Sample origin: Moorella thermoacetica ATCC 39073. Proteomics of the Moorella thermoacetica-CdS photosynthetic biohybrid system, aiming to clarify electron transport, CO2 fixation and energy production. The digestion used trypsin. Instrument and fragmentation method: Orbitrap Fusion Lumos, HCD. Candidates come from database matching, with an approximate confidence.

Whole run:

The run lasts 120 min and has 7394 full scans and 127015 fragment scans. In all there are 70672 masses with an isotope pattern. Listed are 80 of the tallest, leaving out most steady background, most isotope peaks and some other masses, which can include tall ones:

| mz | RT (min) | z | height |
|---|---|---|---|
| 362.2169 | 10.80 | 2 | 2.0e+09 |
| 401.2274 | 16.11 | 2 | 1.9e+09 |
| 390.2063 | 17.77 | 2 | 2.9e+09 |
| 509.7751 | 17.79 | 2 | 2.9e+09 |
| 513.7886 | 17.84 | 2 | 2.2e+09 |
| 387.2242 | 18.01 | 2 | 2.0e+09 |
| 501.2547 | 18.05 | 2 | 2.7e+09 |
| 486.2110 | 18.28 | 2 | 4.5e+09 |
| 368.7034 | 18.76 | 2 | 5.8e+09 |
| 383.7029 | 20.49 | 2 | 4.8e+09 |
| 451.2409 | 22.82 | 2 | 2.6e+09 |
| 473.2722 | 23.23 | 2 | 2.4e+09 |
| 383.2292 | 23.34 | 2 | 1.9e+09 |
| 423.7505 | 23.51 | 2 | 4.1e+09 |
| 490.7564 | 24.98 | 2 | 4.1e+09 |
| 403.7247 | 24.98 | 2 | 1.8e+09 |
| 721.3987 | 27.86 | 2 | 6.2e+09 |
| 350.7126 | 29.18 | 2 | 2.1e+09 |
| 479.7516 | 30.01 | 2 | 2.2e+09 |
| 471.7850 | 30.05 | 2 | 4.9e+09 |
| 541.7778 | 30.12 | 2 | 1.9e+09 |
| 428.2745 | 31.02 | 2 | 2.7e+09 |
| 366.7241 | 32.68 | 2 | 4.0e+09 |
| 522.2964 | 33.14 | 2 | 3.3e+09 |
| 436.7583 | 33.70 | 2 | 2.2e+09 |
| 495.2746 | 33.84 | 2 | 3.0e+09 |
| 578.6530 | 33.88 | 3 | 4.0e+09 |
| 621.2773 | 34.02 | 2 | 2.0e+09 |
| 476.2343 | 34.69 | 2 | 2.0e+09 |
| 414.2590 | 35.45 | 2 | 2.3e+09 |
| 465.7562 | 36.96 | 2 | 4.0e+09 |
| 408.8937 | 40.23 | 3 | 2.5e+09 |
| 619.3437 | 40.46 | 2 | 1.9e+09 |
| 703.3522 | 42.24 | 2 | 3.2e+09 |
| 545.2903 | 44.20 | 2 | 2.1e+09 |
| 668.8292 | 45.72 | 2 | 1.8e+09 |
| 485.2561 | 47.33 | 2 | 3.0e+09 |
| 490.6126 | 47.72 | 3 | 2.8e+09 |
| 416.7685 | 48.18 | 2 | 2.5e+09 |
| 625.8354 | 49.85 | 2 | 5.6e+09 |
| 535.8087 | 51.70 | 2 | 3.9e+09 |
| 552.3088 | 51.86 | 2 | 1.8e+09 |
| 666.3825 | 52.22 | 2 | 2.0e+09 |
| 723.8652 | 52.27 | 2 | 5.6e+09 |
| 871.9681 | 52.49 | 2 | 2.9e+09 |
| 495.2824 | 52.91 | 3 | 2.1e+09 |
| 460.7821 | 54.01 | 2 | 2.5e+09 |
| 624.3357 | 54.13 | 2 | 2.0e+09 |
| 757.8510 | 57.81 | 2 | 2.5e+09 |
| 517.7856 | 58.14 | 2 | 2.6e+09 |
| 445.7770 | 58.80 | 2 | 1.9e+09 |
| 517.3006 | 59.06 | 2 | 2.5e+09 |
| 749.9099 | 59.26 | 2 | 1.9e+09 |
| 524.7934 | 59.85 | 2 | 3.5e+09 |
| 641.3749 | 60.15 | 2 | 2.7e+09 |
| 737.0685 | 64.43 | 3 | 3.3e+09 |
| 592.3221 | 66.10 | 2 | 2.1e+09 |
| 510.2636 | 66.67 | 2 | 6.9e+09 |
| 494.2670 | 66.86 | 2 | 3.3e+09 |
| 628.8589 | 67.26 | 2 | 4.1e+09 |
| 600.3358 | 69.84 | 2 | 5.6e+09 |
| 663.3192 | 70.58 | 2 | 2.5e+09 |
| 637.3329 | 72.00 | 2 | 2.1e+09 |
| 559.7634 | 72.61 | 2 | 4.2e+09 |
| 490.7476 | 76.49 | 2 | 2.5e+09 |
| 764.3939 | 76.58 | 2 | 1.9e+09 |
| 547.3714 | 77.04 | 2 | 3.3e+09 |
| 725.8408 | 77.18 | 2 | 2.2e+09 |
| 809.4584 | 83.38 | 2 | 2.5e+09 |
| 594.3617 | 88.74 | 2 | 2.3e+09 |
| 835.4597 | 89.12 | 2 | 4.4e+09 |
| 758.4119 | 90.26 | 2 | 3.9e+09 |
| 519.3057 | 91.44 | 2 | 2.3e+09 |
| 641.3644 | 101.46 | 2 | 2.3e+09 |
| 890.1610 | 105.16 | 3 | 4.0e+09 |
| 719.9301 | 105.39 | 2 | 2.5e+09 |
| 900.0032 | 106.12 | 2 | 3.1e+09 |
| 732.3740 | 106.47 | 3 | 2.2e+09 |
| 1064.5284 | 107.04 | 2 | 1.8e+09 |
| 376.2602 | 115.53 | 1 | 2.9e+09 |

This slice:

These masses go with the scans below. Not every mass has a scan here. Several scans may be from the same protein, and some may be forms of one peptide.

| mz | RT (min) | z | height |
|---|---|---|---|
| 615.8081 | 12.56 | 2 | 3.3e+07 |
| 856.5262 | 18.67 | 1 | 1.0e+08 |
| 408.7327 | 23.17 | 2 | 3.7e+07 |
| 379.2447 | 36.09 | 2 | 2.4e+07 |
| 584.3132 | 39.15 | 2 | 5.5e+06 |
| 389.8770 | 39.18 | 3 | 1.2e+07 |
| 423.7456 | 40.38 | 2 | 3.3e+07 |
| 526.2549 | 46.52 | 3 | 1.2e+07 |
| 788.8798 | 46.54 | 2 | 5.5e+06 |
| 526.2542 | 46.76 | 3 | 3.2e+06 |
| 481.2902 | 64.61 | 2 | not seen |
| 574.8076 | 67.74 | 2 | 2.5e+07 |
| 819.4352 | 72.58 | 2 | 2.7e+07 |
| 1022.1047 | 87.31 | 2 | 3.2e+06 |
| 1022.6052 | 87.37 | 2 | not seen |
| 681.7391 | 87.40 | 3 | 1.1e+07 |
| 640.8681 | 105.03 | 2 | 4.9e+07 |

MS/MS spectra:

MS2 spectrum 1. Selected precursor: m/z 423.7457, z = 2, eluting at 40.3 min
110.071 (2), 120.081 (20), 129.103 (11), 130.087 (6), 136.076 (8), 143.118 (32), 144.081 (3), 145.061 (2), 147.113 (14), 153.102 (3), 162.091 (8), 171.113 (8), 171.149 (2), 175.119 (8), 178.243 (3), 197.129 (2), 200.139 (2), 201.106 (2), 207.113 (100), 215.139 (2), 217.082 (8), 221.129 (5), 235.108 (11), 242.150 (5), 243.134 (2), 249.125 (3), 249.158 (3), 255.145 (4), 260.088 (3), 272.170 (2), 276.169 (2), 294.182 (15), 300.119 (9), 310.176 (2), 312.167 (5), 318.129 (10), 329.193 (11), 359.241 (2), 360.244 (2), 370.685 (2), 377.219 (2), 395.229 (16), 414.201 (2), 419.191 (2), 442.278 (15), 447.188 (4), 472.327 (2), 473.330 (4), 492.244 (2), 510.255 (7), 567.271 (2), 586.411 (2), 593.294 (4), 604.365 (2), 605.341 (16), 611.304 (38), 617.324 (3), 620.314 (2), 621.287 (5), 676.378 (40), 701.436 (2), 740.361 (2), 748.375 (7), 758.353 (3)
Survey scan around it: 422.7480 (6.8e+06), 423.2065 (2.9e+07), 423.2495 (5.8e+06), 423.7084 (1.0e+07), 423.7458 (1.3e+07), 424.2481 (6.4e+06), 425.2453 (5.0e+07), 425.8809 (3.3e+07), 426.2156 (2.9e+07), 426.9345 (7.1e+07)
First choice: GIAYLGPR [very high, 99%]
Ions assigned: 136.076 is Imm-Y, 143.118 is a2, 153.102 is b2-H2O, 171.113 is b2, 175.119 is y1, 242.150 is b3, 255.145 is y2-NH3, 272.170 is y2, 312.167 is y3-NH3, 329.193 is y3, 442.278 is y4, 605.341 is y5, 676.378 is y6

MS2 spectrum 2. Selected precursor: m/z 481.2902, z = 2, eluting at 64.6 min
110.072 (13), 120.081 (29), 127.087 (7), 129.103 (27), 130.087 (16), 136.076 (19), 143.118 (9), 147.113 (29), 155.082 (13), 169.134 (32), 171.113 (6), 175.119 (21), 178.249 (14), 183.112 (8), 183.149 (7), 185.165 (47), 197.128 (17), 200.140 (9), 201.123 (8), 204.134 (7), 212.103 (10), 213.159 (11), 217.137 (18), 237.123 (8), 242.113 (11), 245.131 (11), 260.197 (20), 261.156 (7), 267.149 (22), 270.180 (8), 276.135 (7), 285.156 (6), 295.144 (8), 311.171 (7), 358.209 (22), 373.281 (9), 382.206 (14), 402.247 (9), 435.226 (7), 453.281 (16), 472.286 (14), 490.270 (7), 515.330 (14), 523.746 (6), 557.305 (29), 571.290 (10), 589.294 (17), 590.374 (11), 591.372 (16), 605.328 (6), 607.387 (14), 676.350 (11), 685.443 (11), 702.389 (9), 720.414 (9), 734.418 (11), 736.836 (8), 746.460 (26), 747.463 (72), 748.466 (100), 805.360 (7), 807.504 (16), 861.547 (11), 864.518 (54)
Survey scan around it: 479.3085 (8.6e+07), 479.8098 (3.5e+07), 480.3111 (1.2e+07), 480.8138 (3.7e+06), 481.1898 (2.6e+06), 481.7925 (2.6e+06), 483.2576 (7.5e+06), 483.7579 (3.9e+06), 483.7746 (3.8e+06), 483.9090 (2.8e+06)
First choice: PGSLYAILK [very high, 99%]
Ions assigned: 127.087 is a2, 129.103 is y1-H2O, 130.087 is y1-NH3, 136.076 is Imm-Y, 147.113 is y1, 155.082 is b2, 242.113 is b3, 260.197 is y2, 373.281 is y3, 435.226 is int(SLYA), 472.286 is precursor-H2O²⁺, 571.290 is b6-H2O, 589.294 is b6, 607.387 is y5, 702.389 is b7, 807.504 is y7, 864.518 is y8

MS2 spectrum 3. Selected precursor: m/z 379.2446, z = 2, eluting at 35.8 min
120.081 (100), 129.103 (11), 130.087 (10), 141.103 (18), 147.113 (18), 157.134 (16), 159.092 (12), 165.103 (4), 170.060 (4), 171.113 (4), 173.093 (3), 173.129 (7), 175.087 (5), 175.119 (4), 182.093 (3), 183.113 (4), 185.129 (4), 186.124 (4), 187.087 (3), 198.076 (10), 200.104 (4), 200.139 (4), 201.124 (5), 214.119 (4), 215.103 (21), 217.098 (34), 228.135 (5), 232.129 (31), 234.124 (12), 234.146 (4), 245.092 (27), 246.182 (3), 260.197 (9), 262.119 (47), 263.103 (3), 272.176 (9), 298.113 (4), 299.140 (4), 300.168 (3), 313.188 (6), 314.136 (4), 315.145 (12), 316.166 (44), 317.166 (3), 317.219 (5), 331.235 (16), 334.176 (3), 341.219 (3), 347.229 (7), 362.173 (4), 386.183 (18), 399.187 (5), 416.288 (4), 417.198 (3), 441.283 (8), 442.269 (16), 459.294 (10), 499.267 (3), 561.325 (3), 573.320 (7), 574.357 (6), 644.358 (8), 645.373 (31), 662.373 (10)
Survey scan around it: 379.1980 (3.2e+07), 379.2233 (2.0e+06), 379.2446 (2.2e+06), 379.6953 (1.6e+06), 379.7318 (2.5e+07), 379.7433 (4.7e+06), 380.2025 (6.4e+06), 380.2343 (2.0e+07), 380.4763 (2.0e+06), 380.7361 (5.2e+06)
First choice: EVLVGLK [high, 90%]
Ions assigned: 129.103 is y1-H2O, 130.087 is y1-NH3, 147.113 is y1, 201.124 is a2, 260.197 is y2, 317.219 is y3, 416.288 is y4

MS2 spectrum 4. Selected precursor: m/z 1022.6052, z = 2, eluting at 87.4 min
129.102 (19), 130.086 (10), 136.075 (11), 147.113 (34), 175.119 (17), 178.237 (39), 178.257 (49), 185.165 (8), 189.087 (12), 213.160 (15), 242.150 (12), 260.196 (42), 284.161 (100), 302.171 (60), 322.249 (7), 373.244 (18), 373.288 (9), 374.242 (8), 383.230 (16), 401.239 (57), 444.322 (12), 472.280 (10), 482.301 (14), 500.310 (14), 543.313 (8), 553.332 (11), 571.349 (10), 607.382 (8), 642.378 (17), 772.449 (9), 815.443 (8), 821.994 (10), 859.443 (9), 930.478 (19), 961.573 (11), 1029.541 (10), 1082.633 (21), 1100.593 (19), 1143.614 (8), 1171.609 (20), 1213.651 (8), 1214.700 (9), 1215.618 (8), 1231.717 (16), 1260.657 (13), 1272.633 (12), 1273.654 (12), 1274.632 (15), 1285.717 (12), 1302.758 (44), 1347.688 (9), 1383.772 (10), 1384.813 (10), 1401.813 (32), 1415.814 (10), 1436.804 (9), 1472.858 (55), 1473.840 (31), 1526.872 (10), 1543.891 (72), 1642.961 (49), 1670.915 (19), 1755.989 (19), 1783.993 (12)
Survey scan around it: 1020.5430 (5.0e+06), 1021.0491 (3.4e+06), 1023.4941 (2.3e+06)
First choice: TSLVVAAVANRPGSLYAILK picked at isotope +1 [very high, 99%]
Ions assigned: 129.102 is y1-H2O, 130.086 is y1-NH3, 136.075 is Imm-Y, 147.113 is y1, 185.165 is int(LV-CO), 189.087 is b2, 213.160 is int(LV), 242.150 is int(VAA), 260.196 is y2, 284.161 is b3-H2O, 302.171 is b3, 373.244 is a4, 373.288 is y3, 383.230 is b4-H2O, 401.239 is b4, 444.322 is y4, 482.301 is b5-H2O, 500.310 is b5, 553.332 is b6-H2O, 571.349 is b6, 607.382 is y5, 642.378 is b7, 772.449 is y15²⁺, 821.994 is y16²⁺, 961.573 is y9, 1082.633 is b11, 1214.700 is y11-NH3, 1231.717 is y11, 1285.717 is y12-NH3, 1302.758 is y12, 1384.813 is y13-NH3, 1401.813 is y13, 1436.804 is b15, 1472.858 is y14, 1526.872 is y15-NH3, 1543.891 is y15, 1642.961 is y16, 1670.915 is b17, 1783.993 is b18

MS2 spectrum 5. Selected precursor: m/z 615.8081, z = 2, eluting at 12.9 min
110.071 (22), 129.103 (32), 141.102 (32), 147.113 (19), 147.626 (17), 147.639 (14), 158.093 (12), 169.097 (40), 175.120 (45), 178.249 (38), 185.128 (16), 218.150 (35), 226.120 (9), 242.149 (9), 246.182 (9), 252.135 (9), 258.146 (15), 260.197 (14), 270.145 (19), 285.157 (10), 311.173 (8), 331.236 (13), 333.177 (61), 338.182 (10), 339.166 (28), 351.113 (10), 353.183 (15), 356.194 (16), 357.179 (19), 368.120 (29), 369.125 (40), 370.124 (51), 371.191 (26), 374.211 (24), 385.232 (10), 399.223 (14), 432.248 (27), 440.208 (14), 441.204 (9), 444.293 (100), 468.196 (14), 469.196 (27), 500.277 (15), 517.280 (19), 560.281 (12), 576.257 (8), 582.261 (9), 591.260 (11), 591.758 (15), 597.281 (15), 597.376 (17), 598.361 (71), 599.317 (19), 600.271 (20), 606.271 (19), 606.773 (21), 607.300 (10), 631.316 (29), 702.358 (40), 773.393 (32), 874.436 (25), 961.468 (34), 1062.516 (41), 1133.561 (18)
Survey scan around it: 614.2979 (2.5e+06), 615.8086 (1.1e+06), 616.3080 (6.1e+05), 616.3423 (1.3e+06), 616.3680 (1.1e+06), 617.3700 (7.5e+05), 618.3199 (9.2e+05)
First choice: PATSTAAAADQAR [very high, 99%]
Ions assigned: 141.102 is a2, 158.093 is y1-NH3, 169.097 is b2, 175.120 is y1, 242.149 is a3, 252.135 is b3-H2O, 270.145 is b3, 285.157 is int(AAAA), 339.166 is b4-H2O, 357.179 is b4, 374.211 is y3, 440.208 is b5-H2O, 560.281 is y5, 607.300 is precursor-NH3²⁺, 631.316 is y6, 702.358 is y7, 773.393 is y8, 874.436 is y9, 961.468 is y10, 1062.516 is y11, 1133.561 is y12

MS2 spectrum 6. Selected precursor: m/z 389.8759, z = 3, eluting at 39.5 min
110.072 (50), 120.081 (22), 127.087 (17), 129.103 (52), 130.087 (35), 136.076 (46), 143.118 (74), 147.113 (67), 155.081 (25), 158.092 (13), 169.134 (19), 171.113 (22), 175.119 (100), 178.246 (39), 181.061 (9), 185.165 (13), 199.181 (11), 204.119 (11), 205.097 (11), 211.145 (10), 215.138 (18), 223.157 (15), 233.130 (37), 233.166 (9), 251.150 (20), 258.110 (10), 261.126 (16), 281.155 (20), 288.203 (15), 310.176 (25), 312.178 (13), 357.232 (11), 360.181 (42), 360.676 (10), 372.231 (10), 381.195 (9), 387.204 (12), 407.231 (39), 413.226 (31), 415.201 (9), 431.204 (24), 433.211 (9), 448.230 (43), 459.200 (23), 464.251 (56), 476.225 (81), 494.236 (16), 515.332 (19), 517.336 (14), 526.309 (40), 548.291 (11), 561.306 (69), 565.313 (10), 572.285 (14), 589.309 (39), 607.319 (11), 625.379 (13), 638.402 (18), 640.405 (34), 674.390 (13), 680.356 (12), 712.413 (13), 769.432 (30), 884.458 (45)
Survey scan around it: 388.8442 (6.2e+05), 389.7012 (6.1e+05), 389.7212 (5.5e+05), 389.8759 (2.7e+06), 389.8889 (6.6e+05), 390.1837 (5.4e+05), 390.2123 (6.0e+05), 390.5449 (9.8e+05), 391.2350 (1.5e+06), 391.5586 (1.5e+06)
First choice: ENLHLPGPYK [very high, 99%]
Ions assigned: 110.072 is Imm-H, 129.103 is y1-H2O, 130.087 is y1-NH3, 136.076 is Imm-Y, 147.113 is y1, 204.119 is y3²⁺, 281.155 is y5²⁺, 310.176 is y2, 407.231 is y3, 415.201 is int(PGPY), 464.251 is y4, 476.225 is b4-H2O, 494.236 is b4, 561.306 is y5, 589.309 is b5-H2O, 607.319 is b5, 674.390 is y6

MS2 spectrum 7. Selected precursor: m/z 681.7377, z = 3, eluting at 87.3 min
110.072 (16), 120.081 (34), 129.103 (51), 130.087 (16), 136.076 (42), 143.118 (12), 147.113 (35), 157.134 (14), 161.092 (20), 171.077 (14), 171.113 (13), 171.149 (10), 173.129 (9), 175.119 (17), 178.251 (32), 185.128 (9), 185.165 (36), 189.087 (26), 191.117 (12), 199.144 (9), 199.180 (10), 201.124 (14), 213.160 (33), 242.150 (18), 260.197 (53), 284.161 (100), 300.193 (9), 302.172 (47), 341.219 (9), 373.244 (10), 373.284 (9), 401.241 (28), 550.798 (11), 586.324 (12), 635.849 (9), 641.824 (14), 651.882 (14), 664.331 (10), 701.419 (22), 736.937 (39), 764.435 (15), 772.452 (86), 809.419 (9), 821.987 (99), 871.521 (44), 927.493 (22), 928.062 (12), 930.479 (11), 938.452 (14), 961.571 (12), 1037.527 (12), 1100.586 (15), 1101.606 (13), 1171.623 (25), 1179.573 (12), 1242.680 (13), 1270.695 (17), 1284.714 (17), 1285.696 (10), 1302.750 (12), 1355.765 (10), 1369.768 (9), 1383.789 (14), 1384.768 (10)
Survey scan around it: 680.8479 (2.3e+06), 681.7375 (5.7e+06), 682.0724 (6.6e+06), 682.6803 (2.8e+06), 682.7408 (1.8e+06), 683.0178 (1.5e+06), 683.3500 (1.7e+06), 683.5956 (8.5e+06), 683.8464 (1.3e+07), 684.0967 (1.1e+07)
Relative to scan 2, the neutral mass is about 1081.63 Da heavier. Shared peaks include that scan's y1, y2 and y3.
First choice: TSLVVAAVANRPGSLYAILK [very high, 99%]
Ions assigned: 129.103 is y1-H2O, 130.087 is y1-NH3, 136.076 is Imm-Y, 143.118 is int(VA-CO), 147.113 is y1, 157.134 is int(AI-CO), 161.092 is a2, 171.077 is b2-H2O, 171.113 is int(VA), 171.149 is int(VV-CO), 173.129 is int(SL-CO), 185.128 is int(AI), 185.165 is int(LV-CO), 189.087 is b2, 199.144 is int(VV), 201.124 is int(SL), 213.160 is int(LV), 242.150 is int(VAA), 260.197 is y2, 284.161 is b3-H2O, 300.193 is int(SLV), 302.172 is b3, 341.219 is int(VVAA), 373.244 is a4, 373.284 is y3, 401.241 is b4, 651.882 is y12²⁺, 701.419 is y13²⁺, 736.937 is y14²⁺, 772.452 is y15²⁺, 821.987 is y16²⁺, 871.521 is y17²⁺, 928.062 is y18²⁺, 961.571 is y9, 1302.750 is y12

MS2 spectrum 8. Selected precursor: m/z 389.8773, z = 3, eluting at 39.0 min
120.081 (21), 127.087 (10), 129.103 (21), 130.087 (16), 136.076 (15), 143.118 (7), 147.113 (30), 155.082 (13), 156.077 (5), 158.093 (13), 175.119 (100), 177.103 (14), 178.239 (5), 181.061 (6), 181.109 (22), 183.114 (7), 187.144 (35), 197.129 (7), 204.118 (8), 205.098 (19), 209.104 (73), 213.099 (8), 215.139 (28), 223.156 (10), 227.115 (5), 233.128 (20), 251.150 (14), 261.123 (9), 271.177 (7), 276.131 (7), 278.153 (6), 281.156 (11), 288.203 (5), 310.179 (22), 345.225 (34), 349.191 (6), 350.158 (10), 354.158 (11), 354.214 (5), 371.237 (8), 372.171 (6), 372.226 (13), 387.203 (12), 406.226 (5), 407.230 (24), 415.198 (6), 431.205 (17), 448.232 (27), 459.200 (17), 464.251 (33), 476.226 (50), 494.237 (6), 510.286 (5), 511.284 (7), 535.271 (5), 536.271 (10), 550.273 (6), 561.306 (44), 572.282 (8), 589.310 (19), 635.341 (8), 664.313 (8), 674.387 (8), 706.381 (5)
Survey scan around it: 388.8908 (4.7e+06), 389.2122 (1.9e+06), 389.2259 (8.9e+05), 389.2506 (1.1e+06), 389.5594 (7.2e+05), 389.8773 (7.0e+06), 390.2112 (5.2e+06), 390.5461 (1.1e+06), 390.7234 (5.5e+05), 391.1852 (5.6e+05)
The same precursor as scan 6. Recurring here: that scan's y1, y2, y3, y3²⁺, y4, y5, y5²⁺ and y6.
First choice: ENLHLPGPYK [very high, 99%]
Ions assigned: 129.103 is y1-H2O, 130.087 is y1-NH3, 136.076 is Imm-Y, 147.113 is y1, 204.118 is y3²⁺, 281.156 is y5²⁺, 310.179 is y2, 406.226 is y7²⁺, 407.230 is y3, 415.198 is int(PGPY), 464.251 is y4, 476.226 is b4-H2O, 494.237 is b4, 511.284 is y9-NH3²⁺, 561.306 is y5, 589.310 is b5-H2O, 674.387 is y6

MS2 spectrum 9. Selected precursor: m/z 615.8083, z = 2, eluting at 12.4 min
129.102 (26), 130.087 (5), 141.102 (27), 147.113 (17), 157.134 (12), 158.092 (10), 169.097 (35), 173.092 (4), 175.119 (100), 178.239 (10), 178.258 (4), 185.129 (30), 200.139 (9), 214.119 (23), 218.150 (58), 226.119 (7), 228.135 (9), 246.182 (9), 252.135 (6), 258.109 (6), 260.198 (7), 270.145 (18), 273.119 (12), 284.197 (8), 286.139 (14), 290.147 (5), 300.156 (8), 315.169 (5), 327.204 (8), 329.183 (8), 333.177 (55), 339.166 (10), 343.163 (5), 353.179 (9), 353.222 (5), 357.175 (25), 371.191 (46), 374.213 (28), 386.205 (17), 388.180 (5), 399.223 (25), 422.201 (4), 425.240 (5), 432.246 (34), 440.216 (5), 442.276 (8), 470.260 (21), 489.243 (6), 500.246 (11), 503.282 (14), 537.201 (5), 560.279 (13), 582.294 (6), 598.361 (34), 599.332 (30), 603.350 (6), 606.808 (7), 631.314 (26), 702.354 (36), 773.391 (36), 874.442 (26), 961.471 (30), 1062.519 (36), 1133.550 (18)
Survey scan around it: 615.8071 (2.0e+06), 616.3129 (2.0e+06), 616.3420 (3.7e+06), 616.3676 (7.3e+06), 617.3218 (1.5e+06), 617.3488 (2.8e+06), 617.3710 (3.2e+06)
Same precursor as scan 5 and at about the same time. The peaks in common include that scan's y5, y6, y7, y8, y9, y10, y11 and y12.
First choice: PATSTAAAADQAR [very high, 99%]
Ions assigned: 141.102 is a2, 158.092 is y1-NH3, 169.097 is b2, 173.092 is int(AT), 175.119 is y1, 214.119 is int(AAA), 252.135 is b3-H2O, 258.109 is int(AAD), 270.145 is b3, 315.169 is int(TAAA), 329.183 is a4, 339.166 is b4-H2O, 357.175 is b4, 374.213 is y3, 440.216 is b5-H2O, 489.243 is y4, 560.279 is y5, 582.294 is b7-H2O, 606.808 is precursor-H2O²⁺, 631.314 is y6, 702.354 is y7, 773.391 is y8, 874.442 is y9, 961.471 is y10, 1062.519 is y11, 1133.550 is y12

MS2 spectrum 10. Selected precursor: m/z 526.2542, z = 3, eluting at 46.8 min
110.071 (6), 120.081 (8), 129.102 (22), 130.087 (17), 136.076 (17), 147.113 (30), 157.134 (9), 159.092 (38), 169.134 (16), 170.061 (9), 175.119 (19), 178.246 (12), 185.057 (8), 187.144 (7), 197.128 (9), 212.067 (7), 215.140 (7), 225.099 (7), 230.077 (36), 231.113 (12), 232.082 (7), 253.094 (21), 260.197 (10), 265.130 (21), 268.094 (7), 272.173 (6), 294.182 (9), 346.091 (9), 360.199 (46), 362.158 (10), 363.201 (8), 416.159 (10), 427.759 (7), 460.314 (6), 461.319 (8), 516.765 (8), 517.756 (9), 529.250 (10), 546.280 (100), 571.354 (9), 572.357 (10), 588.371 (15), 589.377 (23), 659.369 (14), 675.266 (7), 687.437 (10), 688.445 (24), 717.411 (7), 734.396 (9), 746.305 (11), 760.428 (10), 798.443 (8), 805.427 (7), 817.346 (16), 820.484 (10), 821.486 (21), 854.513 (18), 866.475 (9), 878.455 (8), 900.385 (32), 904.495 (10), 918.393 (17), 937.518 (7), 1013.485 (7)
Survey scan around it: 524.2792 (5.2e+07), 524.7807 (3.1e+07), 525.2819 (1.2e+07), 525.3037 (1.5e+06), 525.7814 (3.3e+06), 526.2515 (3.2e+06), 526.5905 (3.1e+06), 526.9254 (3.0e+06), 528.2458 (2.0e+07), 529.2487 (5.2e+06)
First choice: GTYSHEAATIWGQR [very high, 99%]
Ions assigned: 110.071 is Imm-H, 136.076 is Imm-Y, 159.092 is Imm-W, 175.119 is y1, 265.130 is y4-NH3²⁺, 360.199 is y3, 529.250 is y4-NH3, 546.280 is y4, 659.369 is y5, 675.266 is b6, 746.305 is b7, 817.346 is b8, 900.385 is b9-H2O, 918.393 is b9, 1013.485 is b10-H2O

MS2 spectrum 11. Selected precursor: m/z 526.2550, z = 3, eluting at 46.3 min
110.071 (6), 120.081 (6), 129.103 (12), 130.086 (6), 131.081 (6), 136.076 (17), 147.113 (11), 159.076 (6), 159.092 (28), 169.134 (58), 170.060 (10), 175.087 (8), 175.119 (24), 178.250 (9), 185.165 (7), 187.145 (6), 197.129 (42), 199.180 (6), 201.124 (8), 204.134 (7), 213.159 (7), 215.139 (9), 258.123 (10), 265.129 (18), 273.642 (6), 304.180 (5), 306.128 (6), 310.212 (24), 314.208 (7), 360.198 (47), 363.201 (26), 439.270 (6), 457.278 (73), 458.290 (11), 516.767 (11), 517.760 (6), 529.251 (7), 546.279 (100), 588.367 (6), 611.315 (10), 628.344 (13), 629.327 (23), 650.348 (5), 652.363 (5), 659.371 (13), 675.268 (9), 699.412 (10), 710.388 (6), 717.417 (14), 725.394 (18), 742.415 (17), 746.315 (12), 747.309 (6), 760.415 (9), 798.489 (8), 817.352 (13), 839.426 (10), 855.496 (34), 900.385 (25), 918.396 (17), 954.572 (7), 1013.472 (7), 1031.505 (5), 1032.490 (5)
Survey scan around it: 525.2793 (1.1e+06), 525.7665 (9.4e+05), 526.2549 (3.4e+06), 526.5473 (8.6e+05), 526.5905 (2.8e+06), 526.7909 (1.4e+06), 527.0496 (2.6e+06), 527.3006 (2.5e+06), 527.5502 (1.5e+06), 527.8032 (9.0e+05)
Same precursor as scan 10 and at about the same time. Shared peaks include scan 10's b6, b7, b8, b9, y1, y3, y4 and y5.
First choice: GTYSHEAATIWGQR [very high, 99%]
Ions assigned: 110.071 is Imm-H, 131.081 is a2, 136.076 is Imm-Y, 159.076 is b2, 159.092 is Imm-W, 175.119 is y1, 265.129 is y4-NH3²⁺, 273.642 is y4²⁺, 360.198 is y3, 529.251 is y4-NH3, 546.279 is y4, 659.371 is y5, 675.268 is b6, 746.315 is b7, 760.415 is y6, 817.352 is b8, 900.385 is b9-H2O, 918.396 is b9, 1013.472 is b10-H2O
Further peaks fit a co-eluting peptide: VRPEEVEVGQAIVIKPGER (4+), giving 611.315 is b5, 699.412 is y6, 710.388 is b6, 798.489 is y7, 839.426 is b7

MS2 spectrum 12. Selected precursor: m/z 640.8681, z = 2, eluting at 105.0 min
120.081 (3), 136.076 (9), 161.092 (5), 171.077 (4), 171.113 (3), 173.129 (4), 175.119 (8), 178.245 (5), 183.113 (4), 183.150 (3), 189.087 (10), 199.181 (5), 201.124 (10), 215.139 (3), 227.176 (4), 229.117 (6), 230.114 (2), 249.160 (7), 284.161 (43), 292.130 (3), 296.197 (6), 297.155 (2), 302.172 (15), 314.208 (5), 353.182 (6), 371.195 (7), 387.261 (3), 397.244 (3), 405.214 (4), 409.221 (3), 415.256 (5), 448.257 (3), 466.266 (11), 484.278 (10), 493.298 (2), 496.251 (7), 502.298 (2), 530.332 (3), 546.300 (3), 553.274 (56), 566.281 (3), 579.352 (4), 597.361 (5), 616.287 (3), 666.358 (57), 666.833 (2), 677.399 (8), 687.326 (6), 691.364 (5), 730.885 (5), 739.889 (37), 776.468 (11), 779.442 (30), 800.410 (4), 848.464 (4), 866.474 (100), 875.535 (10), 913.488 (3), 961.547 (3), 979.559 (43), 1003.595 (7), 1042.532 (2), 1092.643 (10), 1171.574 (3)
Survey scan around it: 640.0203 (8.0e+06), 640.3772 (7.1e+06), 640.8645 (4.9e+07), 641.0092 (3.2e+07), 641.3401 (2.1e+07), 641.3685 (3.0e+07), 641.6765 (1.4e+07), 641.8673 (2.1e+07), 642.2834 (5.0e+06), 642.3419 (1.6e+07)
First choice: TSLLSILGSYAR [high, 90%]
Ions assigned: 136.076 is Imm-Y, 161.092 is a2, 171.077 is b2-H2O, 171.113 is int(LG), 173.129 is int(SL-CO), 175.119 is y1, 183.113 is int(SL-H2O), 189.087 is b2, 199.181 is int(LL-CO), 201.124 is int(SL), 227.176 is int(LL), 284.161 is b3-H2O, 296.197 is int(SLL-H2O), 302.172 is b3, 314.208 is int(SLL), 387.261 is a4, 397.244 is b4-H2O, 409.221 is y3, 415.256 is b4, 484.278 is b5-H2O, 496.251 is y4, 553.274 is y5, 597.361 is b6-H2O, 666.358 is y6, 779.442 is y7, 848.464 is y8-H2O, 866.474 is y8, 961.547 is y9-H2O, 979.559 is y9, 1092.643 is y10
Further peaks fit a co-eluting peptide: LDITPPLEELLANMHSK (3+), giving 229.117 is b2, 616.287 is y5, 687.326 is y6, 800.410 is y7, 913.488 is y8, 1042.532 is y9, 1171.574 is y10

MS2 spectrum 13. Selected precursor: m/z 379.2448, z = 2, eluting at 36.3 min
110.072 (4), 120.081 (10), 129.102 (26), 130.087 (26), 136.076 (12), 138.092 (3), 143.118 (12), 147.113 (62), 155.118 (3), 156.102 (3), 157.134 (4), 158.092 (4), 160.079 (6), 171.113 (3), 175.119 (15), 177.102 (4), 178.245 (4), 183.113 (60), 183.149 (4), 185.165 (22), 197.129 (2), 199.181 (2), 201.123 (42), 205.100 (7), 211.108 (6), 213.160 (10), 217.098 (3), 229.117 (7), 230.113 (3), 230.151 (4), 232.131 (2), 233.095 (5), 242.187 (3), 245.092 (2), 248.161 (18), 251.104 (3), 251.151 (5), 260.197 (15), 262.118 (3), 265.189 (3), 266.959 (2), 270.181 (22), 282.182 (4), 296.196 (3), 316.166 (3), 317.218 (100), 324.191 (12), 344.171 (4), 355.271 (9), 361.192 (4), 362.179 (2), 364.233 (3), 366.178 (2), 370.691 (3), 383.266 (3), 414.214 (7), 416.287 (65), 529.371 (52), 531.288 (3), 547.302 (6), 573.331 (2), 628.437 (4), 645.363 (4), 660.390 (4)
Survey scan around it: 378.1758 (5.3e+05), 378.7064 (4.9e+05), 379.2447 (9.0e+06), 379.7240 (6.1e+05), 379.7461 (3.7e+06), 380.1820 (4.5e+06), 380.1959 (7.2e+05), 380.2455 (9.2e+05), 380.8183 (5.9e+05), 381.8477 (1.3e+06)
The same precursor as scan 3. Recurring here: scan 3's y1, y2, y3 and y4.
First choice: EVLVGLK [very high, 99%]
Ions assigned: 129.102 is y1-H2O, 130.087 is y1-NH3, 143.118 is int(GL-CO), 147.113 is y1, 171.113 is int(GL), 185.165 is int(VL-CO), 201.123 is a2, 211.108 is b2-H2O, 213.160 is int(VL), 229.117 is b2, 242.187 is y2-H2O, 260.197 is y2, 265.189 is y5²⁺, 270.181 is int(LVG), 317.218 is y3, 324.191 is b3-H2O, 383.266 is int(LVGL), 416.287 is y4, 529.371 is y5, 628.437 is y6

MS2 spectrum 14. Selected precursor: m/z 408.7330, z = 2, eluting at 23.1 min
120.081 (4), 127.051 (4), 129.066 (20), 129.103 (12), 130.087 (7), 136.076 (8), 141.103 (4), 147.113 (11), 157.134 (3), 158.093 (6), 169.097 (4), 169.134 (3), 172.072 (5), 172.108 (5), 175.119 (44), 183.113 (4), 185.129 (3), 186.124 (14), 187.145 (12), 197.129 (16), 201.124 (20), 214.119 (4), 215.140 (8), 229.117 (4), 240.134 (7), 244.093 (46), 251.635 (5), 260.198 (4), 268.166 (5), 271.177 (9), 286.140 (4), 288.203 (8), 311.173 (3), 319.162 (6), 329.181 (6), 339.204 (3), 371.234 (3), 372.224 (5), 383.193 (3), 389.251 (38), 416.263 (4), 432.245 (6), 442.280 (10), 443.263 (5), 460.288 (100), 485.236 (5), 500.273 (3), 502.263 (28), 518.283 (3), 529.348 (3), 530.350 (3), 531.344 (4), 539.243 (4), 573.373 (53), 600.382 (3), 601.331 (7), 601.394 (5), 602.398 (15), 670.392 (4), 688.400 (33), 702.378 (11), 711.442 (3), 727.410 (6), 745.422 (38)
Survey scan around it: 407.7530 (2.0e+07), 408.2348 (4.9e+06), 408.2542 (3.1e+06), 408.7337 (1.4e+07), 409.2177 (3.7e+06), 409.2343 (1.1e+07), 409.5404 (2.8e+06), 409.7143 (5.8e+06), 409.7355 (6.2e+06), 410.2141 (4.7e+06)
First choice: AGDLATIR [very high, 99%]
Ions assigned: 129.066 is b2, 157.134 is int(LA-CO), 158.093 is y1-NH3, 175.119 is y1, 185.129 is int(LA), 187.145 is int(TI-CO), 197.129 is int(TI-H2O), 201.124 is int(DL-CO), 215.140 is int(TI), 229.117 is int(DL), 244.093 is b3, 271.177 is y2-NH3, 286.140 is int(GDL), 288.203 is y2, 372.224 is y3-NH3, 389.251 is y3, 442.280 is y4-H2O, 443.263 is y4-NH3, 460.288 is y4, 573.373 is y5, 670.392 is y6-H2O, 688.400 is y6, 727.410 is y7-H2O, 745.422 is y7

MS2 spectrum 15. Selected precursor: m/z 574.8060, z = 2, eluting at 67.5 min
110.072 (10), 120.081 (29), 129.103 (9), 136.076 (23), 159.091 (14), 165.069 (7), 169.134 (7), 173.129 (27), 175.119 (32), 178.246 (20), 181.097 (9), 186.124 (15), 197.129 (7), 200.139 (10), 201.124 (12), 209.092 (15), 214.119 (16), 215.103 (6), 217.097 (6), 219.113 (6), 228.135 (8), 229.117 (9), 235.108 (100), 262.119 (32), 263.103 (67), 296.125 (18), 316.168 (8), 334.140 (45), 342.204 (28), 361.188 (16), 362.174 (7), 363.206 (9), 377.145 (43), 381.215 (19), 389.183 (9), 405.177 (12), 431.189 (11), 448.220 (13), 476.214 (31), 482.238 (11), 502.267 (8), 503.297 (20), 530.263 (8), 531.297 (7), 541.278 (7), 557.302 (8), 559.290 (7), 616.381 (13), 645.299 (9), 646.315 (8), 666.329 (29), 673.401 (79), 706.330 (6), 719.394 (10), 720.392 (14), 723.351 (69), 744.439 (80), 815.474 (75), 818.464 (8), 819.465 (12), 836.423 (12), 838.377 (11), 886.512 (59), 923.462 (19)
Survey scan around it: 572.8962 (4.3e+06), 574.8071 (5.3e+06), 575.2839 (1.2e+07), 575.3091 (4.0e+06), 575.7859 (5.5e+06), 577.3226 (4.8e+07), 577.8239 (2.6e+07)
First choice: DFAAAGINLTR [very high, 99%]
Ions assigned: 120.081 is Imm-F, 175.119 is y1, 200.139 is int(IN-CO), 214.119 is int(AAA), 219.113 is int(FA), 228.135 is int(IN), 235.108 is a2, 263.103 is b2, 334.140 is b3, 361.188 is int(FAAA), 405.177 is b4, 448.220 is a5, 476.214 is b5, 503.297 is y4, 616.381 is y5, 646.315 is b7, 673.401 is y6, 744.439 is y7, 815.474 is y8, 886.512 is y9

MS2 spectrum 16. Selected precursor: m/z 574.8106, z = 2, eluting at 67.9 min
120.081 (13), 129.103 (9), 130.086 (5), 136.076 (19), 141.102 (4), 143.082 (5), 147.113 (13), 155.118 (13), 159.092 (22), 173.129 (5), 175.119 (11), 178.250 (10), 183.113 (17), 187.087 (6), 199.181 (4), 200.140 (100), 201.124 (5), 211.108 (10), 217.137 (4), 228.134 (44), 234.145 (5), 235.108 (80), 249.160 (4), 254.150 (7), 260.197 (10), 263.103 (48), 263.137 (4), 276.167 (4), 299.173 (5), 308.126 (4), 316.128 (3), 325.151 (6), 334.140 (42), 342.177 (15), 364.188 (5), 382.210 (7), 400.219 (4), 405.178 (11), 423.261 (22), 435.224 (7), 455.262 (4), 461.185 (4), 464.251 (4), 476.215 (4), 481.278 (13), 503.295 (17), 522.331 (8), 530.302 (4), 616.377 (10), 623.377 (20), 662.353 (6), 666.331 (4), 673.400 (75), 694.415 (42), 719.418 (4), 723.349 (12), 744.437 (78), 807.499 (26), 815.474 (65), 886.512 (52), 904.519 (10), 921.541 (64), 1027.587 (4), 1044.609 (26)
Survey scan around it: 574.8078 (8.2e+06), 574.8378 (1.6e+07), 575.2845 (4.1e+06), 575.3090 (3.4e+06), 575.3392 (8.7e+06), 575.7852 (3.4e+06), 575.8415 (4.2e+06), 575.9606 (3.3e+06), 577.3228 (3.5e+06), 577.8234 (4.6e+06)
Same precursor as scan 15 and at about the same time. The peaks in common include scan 15's b5, y1, y4, y5, y6, y7, y8 and y9.
First choice: DFAAAGINLTR [high, 90%]
Ions assigned: 120.081 is Imm-F, 143.082 is int(AA), 175.119 is y1, 235.108 is a2, 263.103 is b2, 276.167 is y2, 316.128 is b3-H2O, 334.140 is b3, 405.178 is b4, 476.215 is b5, 503.295 is y4, 616.377 is y5, 673.400 is y6, 744.437 is y7, 815.474 is y8, 886.512 is y9
Further peaks fit a co-eluting peptide: NLNLATVYIK (2+), giving 147.113 is y1, 228.134 is b2, 260.197 is y2, 342.177 is b3, 423.261 is y3, 455.262 is b4, 522.331 is y4, 623.377 is y5, 694.415 is y6, 807.499 is y7, 921.541 is y8

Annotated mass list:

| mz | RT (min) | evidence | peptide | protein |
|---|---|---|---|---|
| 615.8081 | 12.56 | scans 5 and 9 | PATSTAAAADQAR | pheA |
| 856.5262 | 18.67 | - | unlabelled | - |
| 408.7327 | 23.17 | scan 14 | AGDLATIR | pheA |
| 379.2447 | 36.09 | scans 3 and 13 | EVLVGLK | pheA |
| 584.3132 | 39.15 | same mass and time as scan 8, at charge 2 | ENLHLPGPYK | pheA |
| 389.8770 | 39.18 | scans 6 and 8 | ENLHLPGPYK | pheA |
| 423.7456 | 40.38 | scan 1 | GIAYLGPR | pheA |
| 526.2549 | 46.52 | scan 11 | GTYSHEAATIWGQR | pheA |
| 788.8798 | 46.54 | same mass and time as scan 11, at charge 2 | GTYSHEAATIWGQR | pheA |
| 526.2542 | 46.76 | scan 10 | GTYSHEAATIWGQR | pheA |
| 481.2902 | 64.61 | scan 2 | PGSLYAILK | pheA |
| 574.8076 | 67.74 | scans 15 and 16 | DFAAAGINLTR | pheA |
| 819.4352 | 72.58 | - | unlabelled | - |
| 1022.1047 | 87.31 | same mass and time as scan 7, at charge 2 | TSLVVAAVANRPGSLYAILK | pheA |
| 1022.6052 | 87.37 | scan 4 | TSLVVAAVANRPGSLYAILK picked at isotope +1 | pheA |
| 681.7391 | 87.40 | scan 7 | TSLVVAAVANRPGSLYAILK | pheA |
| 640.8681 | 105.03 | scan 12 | TSLLSILGSYAR | pheA |

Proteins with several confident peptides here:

- Scans 1, 2, 3, 4, 5, 6, 7, 8, 9, 10, 11, 12, 13, 14, 15 and 16: 10 peptides of Prephenate dehydratase (pheA, Q2RIU2). These scans cover residues 3-24, 94-101, 128-140, 182-222, 252-258 and 261-272 of its 280 residues.